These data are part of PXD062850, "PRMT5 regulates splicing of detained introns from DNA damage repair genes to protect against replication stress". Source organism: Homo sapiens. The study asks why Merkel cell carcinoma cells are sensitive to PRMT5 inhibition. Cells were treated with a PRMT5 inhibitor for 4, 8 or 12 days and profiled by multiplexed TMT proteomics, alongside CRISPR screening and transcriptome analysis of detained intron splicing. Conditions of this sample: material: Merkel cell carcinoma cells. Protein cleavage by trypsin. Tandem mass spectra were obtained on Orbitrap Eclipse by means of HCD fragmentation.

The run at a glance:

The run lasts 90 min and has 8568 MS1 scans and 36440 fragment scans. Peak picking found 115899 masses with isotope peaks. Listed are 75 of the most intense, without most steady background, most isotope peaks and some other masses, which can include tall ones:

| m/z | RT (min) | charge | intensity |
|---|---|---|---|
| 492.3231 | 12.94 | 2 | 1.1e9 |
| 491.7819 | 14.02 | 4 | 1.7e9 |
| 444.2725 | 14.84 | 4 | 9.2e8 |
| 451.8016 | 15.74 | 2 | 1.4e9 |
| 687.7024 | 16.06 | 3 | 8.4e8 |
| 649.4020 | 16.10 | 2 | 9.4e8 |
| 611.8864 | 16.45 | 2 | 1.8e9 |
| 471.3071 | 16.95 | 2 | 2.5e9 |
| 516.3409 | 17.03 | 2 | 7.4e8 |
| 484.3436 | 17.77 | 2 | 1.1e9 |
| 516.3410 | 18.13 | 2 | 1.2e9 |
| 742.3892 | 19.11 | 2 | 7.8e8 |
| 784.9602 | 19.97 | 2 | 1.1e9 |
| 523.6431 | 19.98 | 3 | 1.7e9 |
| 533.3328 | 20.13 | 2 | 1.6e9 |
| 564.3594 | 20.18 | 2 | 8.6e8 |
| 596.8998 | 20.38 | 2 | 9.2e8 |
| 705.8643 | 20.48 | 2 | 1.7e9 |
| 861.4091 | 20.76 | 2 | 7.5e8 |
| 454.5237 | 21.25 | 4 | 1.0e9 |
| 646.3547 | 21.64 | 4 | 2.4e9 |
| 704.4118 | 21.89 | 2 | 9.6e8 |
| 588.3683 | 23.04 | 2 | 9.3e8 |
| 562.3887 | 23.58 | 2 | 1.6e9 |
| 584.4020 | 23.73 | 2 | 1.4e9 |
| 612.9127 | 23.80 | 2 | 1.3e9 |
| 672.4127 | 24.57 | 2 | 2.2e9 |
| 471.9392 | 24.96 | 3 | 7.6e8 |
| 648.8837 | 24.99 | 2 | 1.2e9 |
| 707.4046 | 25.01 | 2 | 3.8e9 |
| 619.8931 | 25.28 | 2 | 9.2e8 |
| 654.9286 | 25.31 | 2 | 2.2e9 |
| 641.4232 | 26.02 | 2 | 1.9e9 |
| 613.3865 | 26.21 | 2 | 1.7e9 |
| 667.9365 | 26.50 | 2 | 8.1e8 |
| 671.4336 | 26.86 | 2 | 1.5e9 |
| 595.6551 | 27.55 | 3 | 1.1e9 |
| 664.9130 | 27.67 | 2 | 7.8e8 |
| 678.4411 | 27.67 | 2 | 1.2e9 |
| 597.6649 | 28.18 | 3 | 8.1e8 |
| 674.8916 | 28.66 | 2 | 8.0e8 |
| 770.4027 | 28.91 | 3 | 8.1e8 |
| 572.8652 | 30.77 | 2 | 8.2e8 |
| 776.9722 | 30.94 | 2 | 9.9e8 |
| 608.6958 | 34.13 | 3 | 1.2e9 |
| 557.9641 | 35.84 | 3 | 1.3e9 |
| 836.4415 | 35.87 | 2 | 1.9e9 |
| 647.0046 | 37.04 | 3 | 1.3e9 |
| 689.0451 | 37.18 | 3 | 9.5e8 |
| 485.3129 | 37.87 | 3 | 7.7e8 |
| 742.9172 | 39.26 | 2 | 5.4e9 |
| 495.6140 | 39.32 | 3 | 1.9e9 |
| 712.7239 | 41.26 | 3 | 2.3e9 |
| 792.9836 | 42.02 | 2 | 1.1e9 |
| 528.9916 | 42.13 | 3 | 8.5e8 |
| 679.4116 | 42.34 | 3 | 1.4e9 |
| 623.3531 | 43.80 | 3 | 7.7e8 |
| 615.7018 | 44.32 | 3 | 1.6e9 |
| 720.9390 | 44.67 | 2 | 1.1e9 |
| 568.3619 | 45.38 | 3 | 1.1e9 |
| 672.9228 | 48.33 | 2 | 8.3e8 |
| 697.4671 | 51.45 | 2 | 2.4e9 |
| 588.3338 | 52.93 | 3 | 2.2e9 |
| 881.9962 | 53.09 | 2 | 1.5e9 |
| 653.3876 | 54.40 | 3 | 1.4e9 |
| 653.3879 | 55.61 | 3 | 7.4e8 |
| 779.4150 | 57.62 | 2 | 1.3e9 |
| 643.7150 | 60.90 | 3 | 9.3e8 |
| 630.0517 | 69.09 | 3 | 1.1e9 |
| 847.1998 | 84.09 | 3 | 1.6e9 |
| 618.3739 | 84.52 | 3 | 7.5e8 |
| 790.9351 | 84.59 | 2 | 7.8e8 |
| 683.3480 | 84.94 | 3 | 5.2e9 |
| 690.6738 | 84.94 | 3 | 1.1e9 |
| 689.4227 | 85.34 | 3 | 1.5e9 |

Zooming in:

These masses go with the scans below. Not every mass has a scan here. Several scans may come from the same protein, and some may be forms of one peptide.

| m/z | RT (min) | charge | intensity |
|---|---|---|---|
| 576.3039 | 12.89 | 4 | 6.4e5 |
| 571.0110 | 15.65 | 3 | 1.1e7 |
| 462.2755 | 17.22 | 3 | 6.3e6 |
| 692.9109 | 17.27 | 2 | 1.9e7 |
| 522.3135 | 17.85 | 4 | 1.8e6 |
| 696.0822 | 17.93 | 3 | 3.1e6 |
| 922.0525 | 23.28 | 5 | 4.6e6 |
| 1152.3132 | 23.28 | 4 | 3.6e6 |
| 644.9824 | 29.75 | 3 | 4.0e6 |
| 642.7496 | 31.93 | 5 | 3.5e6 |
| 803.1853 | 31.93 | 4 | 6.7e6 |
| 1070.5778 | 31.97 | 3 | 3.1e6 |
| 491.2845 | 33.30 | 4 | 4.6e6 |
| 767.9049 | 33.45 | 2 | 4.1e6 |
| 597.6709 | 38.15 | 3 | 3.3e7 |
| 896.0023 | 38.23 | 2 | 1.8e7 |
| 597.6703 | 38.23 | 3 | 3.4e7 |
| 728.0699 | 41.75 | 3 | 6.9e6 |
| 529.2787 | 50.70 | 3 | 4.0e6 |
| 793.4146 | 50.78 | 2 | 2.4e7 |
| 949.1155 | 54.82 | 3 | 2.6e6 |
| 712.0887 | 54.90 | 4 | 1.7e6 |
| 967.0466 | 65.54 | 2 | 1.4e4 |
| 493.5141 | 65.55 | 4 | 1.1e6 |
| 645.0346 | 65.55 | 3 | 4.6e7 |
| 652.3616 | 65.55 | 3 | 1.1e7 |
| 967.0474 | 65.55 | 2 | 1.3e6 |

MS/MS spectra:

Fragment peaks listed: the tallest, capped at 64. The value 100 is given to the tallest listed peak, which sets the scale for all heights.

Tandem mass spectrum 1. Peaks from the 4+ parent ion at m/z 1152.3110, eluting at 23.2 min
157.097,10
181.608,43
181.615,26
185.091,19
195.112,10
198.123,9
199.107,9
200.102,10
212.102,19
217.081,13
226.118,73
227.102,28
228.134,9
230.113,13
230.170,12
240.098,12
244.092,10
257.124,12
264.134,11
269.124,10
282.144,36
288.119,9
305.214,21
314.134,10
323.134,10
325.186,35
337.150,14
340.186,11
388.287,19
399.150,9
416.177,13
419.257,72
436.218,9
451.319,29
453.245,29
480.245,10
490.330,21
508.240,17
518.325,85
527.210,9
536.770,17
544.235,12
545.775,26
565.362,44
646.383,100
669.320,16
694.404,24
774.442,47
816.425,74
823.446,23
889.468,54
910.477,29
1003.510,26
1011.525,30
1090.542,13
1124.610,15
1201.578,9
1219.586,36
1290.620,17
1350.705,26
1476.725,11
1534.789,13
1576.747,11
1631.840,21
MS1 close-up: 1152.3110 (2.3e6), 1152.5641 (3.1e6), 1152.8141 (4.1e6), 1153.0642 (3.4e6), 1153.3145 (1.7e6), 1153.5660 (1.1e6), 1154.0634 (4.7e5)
Match: [TMTpro]-NVQQDNSEAGTQPQVQTDAQQTSQSPPSPELTSEENK[TMTpro]
Confidence: almost certain
Next best: nothing close
From: Heat shock protein 105 kDa (HSPH1, Q92598)
Explained peaks: int. SP-CO at 157.097, int. SP at 185.091, int. PP at 195.112, int. QP-CO at 198.123, int. PE-CO at 199.107, int. AQ at 200.102, int. TQ-H2O at 212.102, int. SE at 217.081, int. QP at 226.118, int. PE at 227.102, int. VQ at 228.134, int. TQ at 230.113, int. QD at 244.092, int. QQ at 257.124, int. SPP-H2O at 264.134, int. SPP at 282.144, int. SEA at 288.119, cleaved tag at 305.214, int. SPE at 314.134, int. PQV at 325.186, int. PEL at 340.186, int. QTDA at 416.177, b1 at 419.257, y1 at 451.319, int. QPQV at 453.245, a2 at 490.330, int. PPSPE at 508.240, b2 at 518.325, y2 at 565.362, b3 at 646.383, int. PQVQTD at 669.320, y3 at 694.404, b4 at 774.442, y12²⁺ at 816.425, y4 at 823.446, b5 at 889.468, y5 at 910.477, b6 at 1003.510, y6 at 1011.525, b7 at 1090.542, y7 at 1124.610, b8-H2O at 1201.578, b8 at 1219.586, b9 at 1290.620, y9 at 1350.705, y11 at 1534.789, b12 at 1576.747, y12 at 1631.840

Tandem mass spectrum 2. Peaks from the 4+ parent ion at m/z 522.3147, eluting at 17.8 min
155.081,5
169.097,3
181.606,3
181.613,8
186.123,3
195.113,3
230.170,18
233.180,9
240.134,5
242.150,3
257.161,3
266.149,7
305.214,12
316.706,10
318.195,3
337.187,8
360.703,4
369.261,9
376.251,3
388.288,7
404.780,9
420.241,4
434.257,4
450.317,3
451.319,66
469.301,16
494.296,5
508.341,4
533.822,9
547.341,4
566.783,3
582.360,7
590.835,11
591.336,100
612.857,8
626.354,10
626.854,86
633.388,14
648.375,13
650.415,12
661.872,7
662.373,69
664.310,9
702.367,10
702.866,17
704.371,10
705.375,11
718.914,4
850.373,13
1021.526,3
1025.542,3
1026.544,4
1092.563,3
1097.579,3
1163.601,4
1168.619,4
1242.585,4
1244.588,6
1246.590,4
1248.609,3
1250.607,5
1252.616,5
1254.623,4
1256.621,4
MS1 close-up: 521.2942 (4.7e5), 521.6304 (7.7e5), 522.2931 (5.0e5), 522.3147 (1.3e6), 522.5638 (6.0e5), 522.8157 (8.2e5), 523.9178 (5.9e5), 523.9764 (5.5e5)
Match: [TMTpro]-K[TMTpro]AEEDAALQAK[TMTpro]
Confidence: almost certain
Next best: nothing close
From: Treacle protein (TCOF1, Q13428)
Explained peaks: int. LQ at 242.150, cleaved tag at 305.214, b1²⁺ at 369.261, b2²⁺ at 404.780, y1 at 451.319, b3²⁺ at 469.301, b4²⁺ at 533.822, b5²⁺ at 591.336, b6²⁺ at 626.854, y3-NH3 at 633.388, y3 at 650.415, b7²⁺ at 662.373, b8²⁺ at 718.914

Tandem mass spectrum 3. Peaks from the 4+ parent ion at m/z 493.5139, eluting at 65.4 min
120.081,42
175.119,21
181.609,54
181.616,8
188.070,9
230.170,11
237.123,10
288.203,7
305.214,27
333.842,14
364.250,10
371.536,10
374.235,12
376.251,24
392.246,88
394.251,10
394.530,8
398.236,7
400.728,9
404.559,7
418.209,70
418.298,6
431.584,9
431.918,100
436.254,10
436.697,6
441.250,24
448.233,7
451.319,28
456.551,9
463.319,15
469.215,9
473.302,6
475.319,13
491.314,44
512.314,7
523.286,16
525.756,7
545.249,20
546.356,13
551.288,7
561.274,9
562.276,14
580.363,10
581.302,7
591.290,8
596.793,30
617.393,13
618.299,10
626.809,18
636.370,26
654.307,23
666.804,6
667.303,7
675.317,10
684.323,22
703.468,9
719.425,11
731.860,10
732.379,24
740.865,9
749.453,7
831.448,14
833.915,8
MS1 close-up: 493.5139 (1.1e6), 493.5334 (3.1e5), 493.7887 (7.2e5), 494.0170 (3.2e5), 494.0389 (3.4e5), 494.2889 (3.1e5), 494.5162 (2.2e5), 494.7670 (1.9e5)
Match: no reliable match

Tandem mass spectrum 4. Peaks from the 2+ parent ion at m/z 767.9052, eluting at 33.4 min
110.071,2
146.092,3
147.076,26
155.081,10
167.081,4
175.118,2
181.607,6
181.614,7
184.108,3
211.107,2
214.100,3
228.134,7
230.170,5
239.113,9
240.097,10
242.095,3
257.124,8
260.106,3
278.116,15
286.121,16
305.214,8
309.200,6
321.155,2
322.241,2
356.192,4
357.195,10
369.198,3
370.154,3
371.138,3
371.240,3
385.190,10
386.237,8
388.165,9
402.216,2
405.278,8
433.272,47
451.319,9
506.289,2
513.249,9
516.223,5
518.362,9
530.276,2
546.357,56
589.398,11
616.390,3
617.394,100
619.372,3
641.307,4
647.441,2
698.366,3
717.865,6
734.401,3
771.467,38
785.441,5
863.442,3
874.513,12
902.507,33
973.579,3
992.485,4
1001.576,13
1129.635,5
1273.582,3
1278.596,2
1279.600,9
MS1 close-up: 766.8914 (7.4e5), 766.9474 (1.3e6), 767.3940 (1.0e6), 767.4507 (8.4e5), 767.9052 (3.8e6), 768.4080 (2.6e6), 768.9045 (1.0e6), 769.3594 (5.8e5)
Match: [TMTpro]-QLAPGMVQQMQ
Confidence: almost certain
Next best: nothing close
From: DnaJ homolog subfamily A member 2 (DNAJA2, O60884)
Explained peaks: y1 at 147.076, int. PG at 155.081, int. VQ at 228.134, int. QQ at 257.124, y2-H2O at 260.106, y2 at 278.116, int. PGM at 286.121, cleaved tag at 305.214, int. VQQ at 356.192, int. PGMV at 385.190, y3-H2O at 388.165, a1 at 405.278, b1 at 433.272, int. PGMVQ at 513.249, y4-H2O at 516.223, a2 at 518.362, b2 at 546.357, a3 at 589.398, b3 at 617.394, int. PGMVQQ at 641.307, b5 at 771.467, a6 at 874.513, b6 at 902.507, a7 at 973.579, b7 at 1001.576, b8 at 1129.635

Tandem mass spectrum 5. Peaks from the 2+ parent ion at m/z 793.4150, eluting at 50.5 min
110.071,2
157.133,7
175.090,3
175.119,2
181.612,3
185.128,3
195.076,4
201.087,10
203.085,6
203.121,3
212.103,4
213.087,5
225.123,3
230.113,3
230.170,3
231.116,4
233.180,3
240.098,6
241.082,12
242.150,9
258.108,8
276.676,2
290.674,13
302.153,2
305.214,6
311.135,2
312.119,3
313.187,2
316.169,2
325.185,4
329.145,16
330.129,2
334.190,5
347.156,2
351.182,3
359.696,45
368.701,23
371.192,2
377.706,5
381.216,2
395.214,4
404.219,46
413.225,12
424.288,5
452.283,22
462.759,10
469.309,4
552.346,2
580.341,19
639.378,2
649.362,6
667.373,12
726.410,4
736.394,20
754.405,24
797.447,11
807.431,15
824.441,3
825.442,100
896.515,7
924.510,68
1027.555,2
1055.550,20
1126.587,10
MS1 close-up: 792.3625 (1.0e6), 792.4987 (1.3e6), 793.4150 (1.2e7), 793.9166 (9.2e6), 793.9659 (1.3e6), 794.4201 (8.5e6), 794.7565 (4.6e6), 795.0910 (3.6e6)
Match: [TMTpro]-FQSSAVMALQEA
Confidence: almost certain
Next best: nothing close
From: Histone H3.1 (H3C1, P68431) (or a close relative)
Explained peaks: int. AL-CO at 157.133, int. MA-CO at 175.090, int. AL at 185.128, y2-H2O at 201.087, int. MA at 203.085, int. VM-CO at 203.121, int. QE-CO at 230.113, int. VM at 231.116, int. QE-H2O at 240.098, int. LQ at 242.150, int. QE at 258.108, int. AVM at 302.153, cleaved tag at 305.214, int. ALQ at 313.187, int. MAL at 316.169, y3-H2O at 329.145, y3-NH3 at 330.129, y3 at 347.156, int. LQE at 371.192, a1 at 424.288, b1 at 452.283, a2 at 552.346, b2 at 580.341, a3 at 639.378, b3-H2O at 649.362, b3 at 667.373, a4 at 726.410, b4-H2O at 736.394, b4 at 754.405, a5 at 797.447, b5-H2O at 807.431, b5 at 825.442, a6 at 896.515, b6 at 924.510, a7 at 1027.555, b7 at 1055.550, b8 at 1126.587

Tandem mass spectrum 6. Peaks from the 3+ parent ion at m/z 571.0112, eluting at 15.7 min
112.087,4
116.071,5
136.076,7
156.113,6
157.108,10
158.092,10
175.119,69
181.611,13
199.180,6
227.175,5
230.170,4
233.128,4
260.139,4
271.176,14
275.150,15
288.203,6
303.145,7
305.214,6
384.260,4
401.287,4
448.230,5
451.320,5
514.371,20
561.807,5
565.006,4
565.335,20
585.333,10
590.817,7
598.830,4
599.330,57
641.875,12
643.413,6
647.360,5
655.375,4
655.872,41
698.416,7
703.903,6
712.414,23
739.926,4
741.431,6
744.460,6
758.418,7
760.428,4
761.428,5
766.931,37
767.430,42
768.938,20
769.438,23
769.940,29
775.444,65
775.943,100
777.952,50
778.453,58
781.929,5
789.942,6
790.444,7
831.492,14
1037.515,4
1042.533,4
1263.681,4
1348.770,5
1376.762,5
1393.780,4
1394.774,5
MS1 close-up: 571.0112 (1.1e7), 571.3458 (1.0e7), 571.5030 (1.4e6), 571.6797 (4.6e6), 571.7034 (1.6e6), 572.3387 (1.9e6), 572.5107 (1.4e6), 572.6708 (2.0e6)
Match: RYQK[TMTpro]STELLIR
Confidence: almost certain
Next best: nothing close
From: Histone H3.1 (H3C1, P68431) (or a close relative)
Explained peaks: imm(R-NH3) at 112.087, imm(Y) at 136.076, y1-H2O at 157.108, y1-NH3 at 158.092, y1 at 175.119, int. LL-CO at 199.180, int. LL at 227.175, y2-NH3 at 271.176, y2 at 288.203, b2-NH3 at 303.145, cleaved tag at 305.214, y3-NH3 at 384.260, y3 at 401.287, b3 at 448.230, y4 at 514.371, precursor-H2O³⁺ at 565.006, precursor-NH3³⁺ at 565.335, b7-NH3²⁺ at 590.817, b7²⁺ at 599.330, y5 at 643.413, b8-NH3²⁺ at 647.360, b8²⁺ at 655.872, b9-NH3²⁺ at 703.903, b9²⁺ at 712.414, y6 at 744.460, y7 at 831.492

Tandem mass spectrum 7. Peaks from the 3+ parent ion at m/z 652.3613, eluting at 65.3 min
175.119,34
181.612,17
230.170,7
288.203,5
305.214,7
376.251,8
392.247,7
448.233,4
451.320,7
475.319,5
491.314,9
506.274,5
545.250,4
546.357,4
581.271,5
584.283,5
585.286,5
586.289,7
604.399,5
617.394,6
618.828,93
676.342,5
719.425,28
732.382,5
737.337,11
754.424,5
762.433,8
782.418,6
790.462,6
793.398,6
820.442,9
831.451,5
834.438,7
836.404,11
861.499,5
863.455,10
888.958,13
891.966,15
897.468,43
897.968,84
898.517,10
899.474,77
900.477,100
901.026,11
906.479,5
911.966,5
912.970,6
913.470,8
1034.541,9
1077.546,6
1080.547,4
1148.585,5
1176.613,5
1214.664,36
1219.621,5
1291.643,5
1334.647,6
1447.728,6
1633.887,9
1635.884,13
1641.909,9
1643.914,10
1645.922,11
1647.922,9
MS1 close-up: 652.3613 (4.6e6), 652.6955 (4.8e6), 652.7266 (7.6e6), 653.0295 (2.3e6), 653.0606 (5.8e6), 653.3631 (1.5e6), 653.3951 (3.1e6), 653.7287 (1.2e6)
Match: unidentified

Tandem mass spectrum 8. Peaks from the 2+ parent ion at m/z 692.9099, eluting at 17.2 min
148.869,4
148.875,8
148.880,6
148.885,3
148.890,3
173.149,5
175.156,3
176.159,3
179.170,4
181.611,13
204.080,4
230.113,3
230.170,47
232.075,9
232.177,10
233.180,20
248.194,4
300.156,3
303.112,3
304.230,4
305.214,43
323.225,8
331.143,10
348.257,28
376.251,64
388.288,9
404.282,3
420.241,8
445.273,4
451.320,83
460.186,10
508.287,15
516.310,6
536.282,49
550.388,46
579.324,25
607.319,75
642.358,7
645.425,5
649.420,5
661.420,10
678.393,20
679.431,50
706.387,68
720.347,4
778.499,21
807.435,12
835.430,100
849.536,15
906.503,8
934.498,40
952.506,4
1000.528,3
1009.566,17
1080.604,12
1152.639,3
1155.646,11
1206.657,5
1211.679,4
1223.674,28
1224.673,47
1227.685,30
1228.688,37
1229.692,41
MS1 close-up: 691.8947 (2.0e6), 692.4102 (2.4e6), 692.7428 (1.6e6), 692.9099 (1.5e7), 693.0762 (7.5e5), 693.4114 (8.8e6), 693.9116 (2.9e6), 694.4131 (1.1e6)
Match: [TMTpro]-AC[Carbamidomethyl]AVEVK[TMTpro]
Confidence: almost certain
Next best: nothing close
From: Negative elongation factor B (NELFB, Q8WX92)
Explained peaks: int. C[Carbamidomethyl]A-CO at 204.080, int. C[Carbamidomethyl]A at 232.075, int. AVE at 300.156, cleaved tag at 305.214, int. C[Carbamidomethyl]AV at 331.143, a1 at 348.257, b1 at 376.251, y1 at 451.320, int. C[Carbamidomethyl]AVE at 460.186, a2 at 508.287, b2 at 536.282, y2 at 550.388, a3 at 579.324, b3 at 607.319, y3-H2O at 661.420, a4 at 678.393, y3 at 679.431, b4 at 706.387, y4 at 778.499, a5 at 807.435, b5 at 835.430, y5 at 849.536, a6 at 906.503, b6 at 934.498, y6 at 1009.566

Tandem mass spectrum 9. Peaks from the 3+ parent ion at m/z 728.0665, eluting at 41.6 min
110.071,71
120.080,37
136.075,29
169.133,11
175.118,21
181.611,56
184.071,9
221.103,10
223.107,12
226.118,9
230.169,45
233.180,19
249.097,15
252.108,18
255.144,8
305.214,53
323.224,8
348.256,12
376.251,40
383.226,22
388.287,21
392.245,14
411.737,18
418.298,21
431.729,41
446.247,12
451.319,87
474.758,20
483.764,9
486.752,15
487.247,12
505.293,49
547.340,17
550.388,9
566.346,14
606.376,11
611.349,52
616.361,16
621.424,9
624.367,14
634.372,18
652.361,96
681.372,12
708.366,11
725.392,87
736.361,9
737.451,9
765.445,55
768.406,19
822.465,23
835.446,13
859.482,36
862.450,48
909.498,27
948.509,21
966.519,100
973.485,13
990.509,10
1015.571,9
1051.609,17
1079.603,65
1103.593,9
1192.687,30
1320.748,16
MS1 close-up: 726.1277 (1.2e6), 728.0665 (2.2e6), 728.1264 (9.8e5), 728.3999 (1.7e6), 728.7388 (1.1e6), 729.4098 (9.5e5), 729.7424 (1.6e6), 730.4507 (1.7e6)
Match: [TMTpro]-AEFLGSGLLQHNC[Carbamidomethyl]K[TMTpro]
Confidence: almost certain
Next best: nothing close
From: Long-chain-fatty-acid--CoA ligase 6 (ACSL6, Q9UKU0)
Explained peaks: imm(H) at 110.071, imm(F) at 120.080, int. HN at 252.108, cleaved tag at 305.214, a1 at 348.256, b1 at 376.251, y4²⁺ at 431.729, y1 at 451.319, y5-NH3²⁺ at 487.247, b2 at 505.293, y2 at 611.349, a3 at 624.367, b3 at 652.361, y3-NH3 at 708.366, y3 at 725.392, a4 at 737.451, b4 at 765.445, b5 at 822.465, y4 at 862.450, b6 at 909.498, b7-H2O at 948.509, b7 at 966.519, y5-NH3 at 973.485, y5 at 990.509, a8 at 1051.609, b8 at 1079.603, y6 at 1103.593, b9 at 1192.687, b10 at 1320.748

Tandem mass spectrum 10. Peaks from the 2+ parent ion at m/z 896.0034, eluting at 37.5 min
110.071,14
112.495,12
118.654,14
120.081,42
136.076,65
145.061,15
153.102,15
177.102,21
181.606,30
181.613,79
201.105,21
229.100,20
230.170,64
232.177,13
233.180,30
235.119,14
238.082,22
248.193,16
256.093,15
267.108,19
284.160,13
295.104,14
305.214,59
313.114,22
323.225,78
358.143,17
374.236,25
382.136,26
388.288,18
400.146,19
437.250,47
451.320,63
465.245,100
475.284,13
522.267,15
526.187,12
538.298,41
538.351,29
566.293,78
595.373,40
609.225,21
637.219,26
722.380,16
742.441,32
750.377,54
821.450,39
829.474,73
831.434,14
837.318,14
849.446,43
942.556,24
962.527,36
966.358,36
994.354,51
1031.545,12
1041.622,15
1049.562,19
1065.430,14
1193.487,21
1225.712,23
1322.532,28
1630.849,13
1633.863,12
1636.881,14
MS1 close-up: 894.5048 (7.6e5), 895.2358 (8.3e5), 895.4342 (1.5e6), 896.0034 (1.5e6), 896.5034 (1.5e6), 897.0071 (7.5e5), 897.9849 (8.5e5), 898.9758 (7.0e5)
Match: [TMTpro]-C[Carbamidomethyl]TPSVISFGSK[TMTpro]
Confidence: almost certain
Next best: nothing close
From: Heat shock protein 105 kDa (HSPH1, Q92598)
Explained peaks: imm(F) at 120.081, int. GS at 145.061, int. PSV at 284.160, cleaved tag at 305.214, a1 at 437.250, y1 at 451.320, b1 at 465.245, a2 at 538.298, y2 at 538.351, b2 at 566.293, y3 at 595.373, a4 at 722.380, y4 at 742.441, b4 at 750.377, a5 at 821.450, y5 at 829.474, b5-H2O at 831.434, b5 at 849.446, y6 at 942.556, b6 at 962.527, b7-H2O at 1031.545, y7 at 1041.622, b7 at 1049.562, y9 at 1225.712

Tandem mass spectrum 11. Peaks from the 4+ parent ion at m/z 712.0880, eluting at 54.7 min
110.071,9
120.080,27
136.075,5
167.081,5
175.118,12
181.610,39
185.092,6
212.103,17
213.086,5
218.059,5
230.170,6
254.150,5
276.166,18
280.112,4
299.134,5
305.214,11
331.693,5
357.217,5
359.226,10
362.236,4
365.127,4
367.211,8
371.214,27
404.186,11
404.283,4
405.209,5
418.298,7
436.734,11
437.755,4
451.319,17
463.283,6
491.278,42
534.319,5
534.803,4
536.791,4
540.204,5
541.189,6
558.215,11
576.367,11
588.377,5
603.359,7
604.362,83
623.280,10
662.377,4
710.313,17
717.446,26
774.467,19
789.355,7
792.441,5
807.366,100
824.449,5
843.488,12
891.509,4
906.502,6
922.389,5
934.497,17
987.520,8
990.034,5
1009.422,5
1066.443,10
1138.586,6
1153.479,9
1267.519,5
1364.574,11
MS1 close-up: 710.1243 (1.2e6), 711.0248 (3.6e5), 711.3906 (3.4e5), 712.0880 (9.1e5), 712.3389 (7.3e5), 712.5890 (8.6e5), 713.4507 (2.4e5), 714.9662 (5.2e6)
Match: [TMTpro]-GELLGC[Carbamidomethyl]FGLTEPNSGSDPSSMETR
Confidence: almost certain
Next best: nothing close
From: Glutaryl-CoA dehydrogenase, mitochondrial (GCDH, Q92947)
Explained peaks: imm(F) at 120.080, int. PS-H2O at 167.081, y1 at 175.118, int. PS at 185.092, int. PN at 212.103, int. DP at 213.086, int. GC[Carbamidomethyl] at 218.059, y2 at 276.166, int. PNS at 299.134, cleaved tag at 305.214, b1 at 362.236, int. GC[Carbamidomethyl]F at 365.127, y7²⁺ at 404.186, y3 at 405.209, a2 at 463.283, b2 at 491.278, int. PNSGSD at 558.215, a3 at 576.367, b3 at 604.362, y5 at 623.280, y6 at 710.313, b4 at 717.446, b5 at 774.467, y7-H2O at 789.355, y7 at 807.366, a6 at 906.502, y8 at 922.389, b6 at 934.497, y9 at 1009.422, y10 at 1066.443, b8 at 1138.586, y11 at 1153.479, y12 at 1267.519, y13 at 1364.574

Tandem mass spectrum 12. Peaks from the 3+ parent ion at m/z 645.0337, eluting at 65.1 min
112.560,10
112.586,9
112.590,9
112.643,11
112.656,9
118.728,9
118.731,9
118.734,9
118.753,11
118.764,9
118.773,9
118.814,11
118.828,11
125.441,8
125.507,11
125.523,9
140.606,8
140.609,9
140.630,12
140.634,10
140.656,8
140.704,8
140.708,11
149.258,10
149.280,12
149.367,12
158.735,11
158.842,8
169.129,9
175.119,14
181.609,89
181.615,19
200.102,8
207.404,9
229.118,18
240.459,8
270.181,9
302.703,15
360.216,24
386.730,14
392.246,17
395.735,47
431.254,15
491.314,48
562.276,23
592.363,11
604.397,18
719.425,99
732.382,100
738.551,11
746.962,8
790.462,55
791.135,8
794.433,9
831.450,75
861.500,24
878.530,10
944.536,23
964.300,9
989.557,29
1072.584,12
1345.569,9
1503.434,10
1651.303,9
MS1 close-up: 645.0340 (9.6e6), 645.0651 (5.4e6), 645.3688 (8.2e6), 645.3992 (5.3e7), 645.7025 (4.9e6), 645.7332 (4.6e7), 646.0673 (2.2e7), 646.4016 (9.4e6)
Match: [TMTpro]-SVLDAAQIVGLNC[Carbamidomethyl]LR
Confidence: almost certain
Next best: nothing close
From: Heat shock protein 105 kDa (HSPH1, Q92598)
Explained peaks: y1 at 175.119, int. AQ at 200.102, int. LD at 229.118, int. IVG at 270.181, b1 at 392.246, b2 at 491.314, y4 at 562.276, b3 at 604.397, b4 at 719.425, y6 at 732.382, b5 at 790.462, y7 at 831.450, b6 at 861.500, y8 at 944.536, b7 at 989.557, y9 at 1072.584

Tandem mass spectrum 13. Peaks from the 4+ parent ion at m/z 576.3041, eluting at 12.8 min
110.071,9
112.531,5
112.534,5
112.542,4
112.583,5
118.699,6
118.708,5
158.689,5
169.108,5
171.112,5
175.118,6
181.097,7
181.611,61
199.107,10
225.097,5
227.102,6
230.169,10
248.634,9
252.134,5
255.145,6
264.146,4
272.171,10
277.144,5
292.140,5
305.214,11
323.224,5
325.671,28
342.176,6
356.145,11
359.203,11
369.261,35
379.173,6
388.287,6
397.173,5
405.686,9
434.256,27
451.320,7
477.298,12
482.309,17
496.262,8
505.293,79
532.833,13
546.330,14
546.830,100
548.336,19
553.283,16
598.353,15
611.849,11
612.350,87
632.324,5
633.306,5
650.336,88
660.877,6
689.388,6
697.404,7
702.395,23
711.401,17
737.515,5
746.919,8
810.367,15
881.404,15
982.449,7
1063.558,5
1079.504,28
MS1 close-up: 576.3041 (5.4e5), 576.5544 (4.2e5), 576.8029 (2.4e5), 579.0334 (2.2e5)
Match: [TMTpro]-K[TMTpro]PEEMPTAC[Carbamidomethyl]PGHSPR
Confidence: almost certain
Next best: nothing close
From: SWI/SNF-related matrix-associated actin-dependent regulator of chromatin subfamily A-like protein 1 (SMARCAL1, Q9NZC9)
Explained peaks: imm(H) at 110.071, int. PT-CO at 171.112, y1 at 175.118, int. PT-H2O at 181.097, int. PT at 199.107, int. HS at 225.097, int. PE at 227.102, y4²⁺ at 248.634, y2-NH3 at 255.145, y2 at 272.171, y5²⁺ at 277.144, int. PGH at 292.140, cleaved tag at 305.214, y6²⁺ at 325.671, y3-NH3 at 342.176, int. PEE at 356.145, y3 at 359.203, b1²⁺ at 369.261, int. PGHS at 379.173, y7-NH3²⁺ at 397.173, y7²⁺ at 405.686, b3²⁺ at 482.309, y4 at 496.262, b4²⁺ at 546.830, y5 at 553.283, b5²⁺ at 612.350, y6-H2O at 632.324, y6-NH3 at 633.306, y6 at 650.336, b6²⁺ at 660.877, b7-H2O²⁺ at 702.395, b7²⁺ at 711.401, b1 at 737.515, b8²⁺ at 746.919, y7 at 810.367, y8 at 881.404, y9 at 982.449, y10 at 1079.504

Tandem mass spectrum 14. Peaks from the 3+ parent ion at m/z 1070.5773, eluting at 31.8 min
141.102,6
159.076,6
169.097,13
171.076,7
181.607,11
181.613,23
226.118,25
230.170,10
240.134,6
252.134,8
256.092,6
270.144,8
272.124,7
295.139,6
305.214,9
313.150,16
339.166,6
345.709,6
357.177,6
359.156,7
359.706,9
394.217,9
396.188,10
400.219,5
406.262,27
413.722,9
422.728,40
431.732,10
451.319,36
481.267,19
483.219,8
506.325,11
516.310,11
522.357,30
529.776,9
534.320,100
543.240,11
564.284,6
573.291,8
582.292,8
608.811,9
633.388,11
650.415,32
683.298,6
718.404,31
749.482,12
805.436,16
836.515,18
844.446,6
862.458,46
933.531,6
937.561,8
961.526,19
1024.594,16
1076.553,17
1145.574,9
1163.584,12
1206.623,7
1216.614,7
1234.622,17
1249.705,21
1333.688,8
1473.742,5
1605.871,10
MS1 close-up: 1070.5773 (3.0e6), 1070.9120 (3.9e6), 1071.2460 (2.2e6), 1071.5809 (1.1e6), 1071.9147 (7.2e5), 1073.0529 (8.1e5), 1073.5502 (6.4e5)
Match: [TMTpro]-TQPSSGVDSAVGTLPATSPQSTSVQAK[TMTpro]
Confidence: almost certain
Next best: nothing close
From: Treacle protein (TCOF1, Q13428)
Explained peaks: int. PA-CO at 141.102, int. SA at 159.076, int. PA at 169.097, int. QP at 226.118, int. PAT-H2O at 252.134, int. PAT at 270.144, int. PSS at 272.124, int. QPS-H2O at 295.139, cleaved tag at 305.214, int. QPS at 313.150, int. PATS at 357.177, int. SGVD at 359.156, b1 at 406.262, y1 at 451.319, a2 at 506.325, b2-H2O at 516.310, y2 at 522.357, b2 at 534.320, int. PSSGVD at 543.240, int. PATSPQ at 582.292, y3-NH3 at 633.388, y3 at 650.415, b4 at 718.404, y4 at 749.482, b5 at 805.436, y5 at 836.515, b6-H2O at 844.446, b6 at 862.458, a7 at 933.531, y6 at 937.561, b7 at 961.526, y7 at 1024.594, b8 at 1076.553, b9-H2O at 1145.574, b9 at 1163.584, a10 at 1206.623, b10-H2O at 1216.614, b10 at 1234.622, y9 at 1249.705, b11 at 1333.688, b13-H2O at 1473.742, y13 at 1605.871

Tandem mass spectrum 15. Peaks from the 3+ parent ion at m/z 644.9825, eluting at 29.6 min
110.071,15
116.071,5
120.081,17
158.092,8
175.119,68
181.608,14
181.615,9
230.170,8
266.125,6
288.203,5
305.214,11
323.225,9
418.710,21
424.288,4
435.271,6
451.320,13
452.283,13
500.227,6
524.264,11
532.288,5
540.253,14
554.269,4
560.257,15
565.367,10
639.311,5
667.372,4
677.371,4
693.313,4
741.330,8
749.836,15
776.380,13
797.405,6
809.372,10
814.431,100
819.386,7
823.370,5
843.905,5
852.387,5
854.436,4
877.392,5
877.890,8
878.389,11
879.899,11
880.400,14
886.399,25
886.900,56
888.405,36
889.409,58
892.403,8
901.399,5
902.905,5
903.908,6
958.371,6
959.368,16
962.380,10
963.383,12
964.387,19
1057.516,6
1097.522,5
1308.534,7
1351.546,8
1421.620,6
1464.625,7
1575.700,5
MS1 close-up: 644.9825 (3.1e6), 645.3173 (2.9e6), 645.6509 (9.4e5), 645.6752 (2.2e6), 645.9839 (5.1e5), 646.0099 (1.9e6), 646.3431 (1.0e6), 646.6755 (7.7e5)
Match: [TMTpro]-FIC[Carbamidomethyl]EQDHQNFLR + a sodium ion in place of a proton (+21.982 Da) (site open)
Confidence: highly likely
Next best: nothing close
From: Heat shock protein 105 kDa (HSPH1, Q92598)
Explained peaks: imm(H) at 110.071, imm(F) at 120.081, y1-NH3 at 158.092, y1 at 175.119, y2 at 288.203, cleaved tag at 305.214, a1 at 424.288, y3 at 435.271, b1 at 452.283, y4-NH3 at 532.288, y8²⁺ at 540.253, b2 at 565.367, precursor-NH3³⁺ at 639.311, y5 at 677.371, y11²⁺ at 741.330, b9²⁺ at 749.836, y6-NH3 at 797.405, y6 at 814.431, b10²⁺ at 823.370, b4 at 854.436, y10-NH3 at 1351.546, y11-NH3 at 1464.625

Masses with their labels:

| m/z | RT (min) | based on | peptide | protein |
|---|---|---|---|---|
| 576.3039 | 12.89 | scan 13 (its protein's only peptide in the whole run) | [TMTpro]-K[TMTpro]PEEMPTAC[Carbamidomethyl]PGHSPR | SMARCAL1 (rests on one peptide) |
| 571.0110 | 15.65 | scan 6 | RYQK[TMTpro]STELLIR | H3C1 (or a close relative) |
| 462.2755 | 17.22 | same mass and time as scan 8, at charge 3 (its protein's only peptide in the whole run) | [TMTpro]-AC[Carbamidomethyl]AVEVK[TMTpro] | NELFB (rests on one peptide) |
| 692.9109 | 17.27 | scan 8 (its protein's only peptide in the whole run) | [TMTpro]-AC[Carbamidomethyl]AVEVK[TMTpro] | NELFB (rests on one peptide) |
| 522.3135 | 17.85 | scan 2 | [TMTpro]-K[TMTpro]AEEDAALQAK[TMTpro] | TCOF1 |
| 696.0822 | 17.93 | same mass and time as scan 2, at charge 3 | [TMTpro]-K[TMTpro]AEEDAALQAK[TMTpro] | TCOF1 |
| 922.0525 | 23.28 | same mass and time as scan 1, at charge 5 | [TMTpro]-NVQQDNSEAGTQPQVQTDAQQTSQSPPSPELTSEENK[TMTpro] | HSPH1 |
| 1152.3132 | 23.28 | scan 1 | [TMTpro]-NVQQDNSEAGTQPQVQTDAQQTSQSPPSPELTSEENK[TMTpro] | HSPH1 |
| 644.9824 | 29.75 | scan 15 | [TMTpro]-FIC[Carbamidomethyl]EQDHQNFLR + a sodium ion in place of a proton (+21.982 Da) (site open) | HSPH1 |
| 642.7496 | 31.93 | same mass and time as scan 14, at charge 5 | [TMTpro]-TQPSSGVDSAVGTLPATSPQSTSVQAK[TMTpro] | TCOF1 |
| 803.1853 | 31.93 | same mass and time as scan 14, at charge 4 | [TMTpro]-TQPSSGVDSAVGTLPATSPQSTSVQAK[TMTpro] | TCOF1 |
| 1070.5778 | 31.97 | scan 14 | [TMTpro]-TQPSSGVDSAVGTLPATSPQSTSVQAK[TMTpro] | TCOF1 |
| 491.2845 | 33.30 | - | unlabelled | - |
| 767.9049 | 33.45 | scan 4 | [TMTpro]-QLAPGMVQQMQ | DNAJA2 |
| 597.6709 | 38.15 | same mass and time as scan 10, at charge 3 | [TMTpro]-C[Carbamidomethyl]TPSVISFGSK[TMTpro] | HSPH1 |
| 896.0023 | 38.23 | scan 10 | [TMTpro]-C[Carbamidomethyl]TPSVISFGSK[TMTpro] | HSPH1 |
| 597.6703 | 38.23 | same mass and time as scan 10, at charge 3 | [TMTpro]-C[Carbamidomethyl]TPSVISFGSK[TMTpro] | HSPH1 |
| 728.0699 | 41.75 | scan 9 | [TMTpro]-AEFLGSGLLQHNC[Carbamidomethyl]K[TMTpro] | ACSL6 |
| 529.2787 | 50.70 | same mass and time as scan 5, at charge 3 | [TMTpro]-FQSSAVMALQEA | H3C1 (or a close relative) |
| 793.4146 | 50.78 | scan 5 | [TMTpro]-FQSSAVMALQEA | H3C1 (or a close relative) |
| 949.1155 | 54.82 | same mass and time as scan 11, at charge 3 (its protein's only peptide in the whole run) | [TMTpro]-GELLGC[Carbamidomethyl]FGLTEPNSGSDPSSMETR | GCDH (rests on one peptide) |
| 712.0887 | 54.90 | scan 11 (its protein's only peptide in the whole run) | [TMTpro]-GELLGC[Carbamidomethyl]FGLTEPNSGSDPSSMETR | GCDH (rests on one peptide) |
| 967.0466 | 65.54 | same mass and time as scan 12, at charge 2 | [TMTpro]-SVLDAAQIVGLNC[Carbamidomethyl]LR | HSPH1 |
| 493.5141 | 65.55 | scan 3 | unlabelled | - |
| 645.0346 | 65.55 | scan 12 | [TMTpro]-SVLDAAQIVGLNC[Carbamidomethyl]LR | HSPH1 |
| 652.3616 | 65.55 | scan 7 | unlabelled | - |
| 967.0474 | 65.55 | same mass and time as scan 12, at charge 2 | [TMTpro]-SVLDAAQIVGLNC[Carbamidomethyl]LR | HSPH1 |

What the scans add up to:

- Scans 1, 10, 12 and 15: 4 peptides of Heat shock protein 105 kDa (HSPH1, Q92598). These scans cover residues 34-44, 155-169, 530-566 and 656-667 of its 858 residues.
- Scans 2 and 14: 2 peptides of Treacle protein (TCOF1, Q13428). These scans cover residues 64-74 and 1094-1120 of its 1488 residues.
- Scans 5 and 6: 2 peptides of Histone H3.1 (H3C1, P68431). These scans cover residues 54-64 and 85-96 of its 136 residues. Each could also come from a close relative.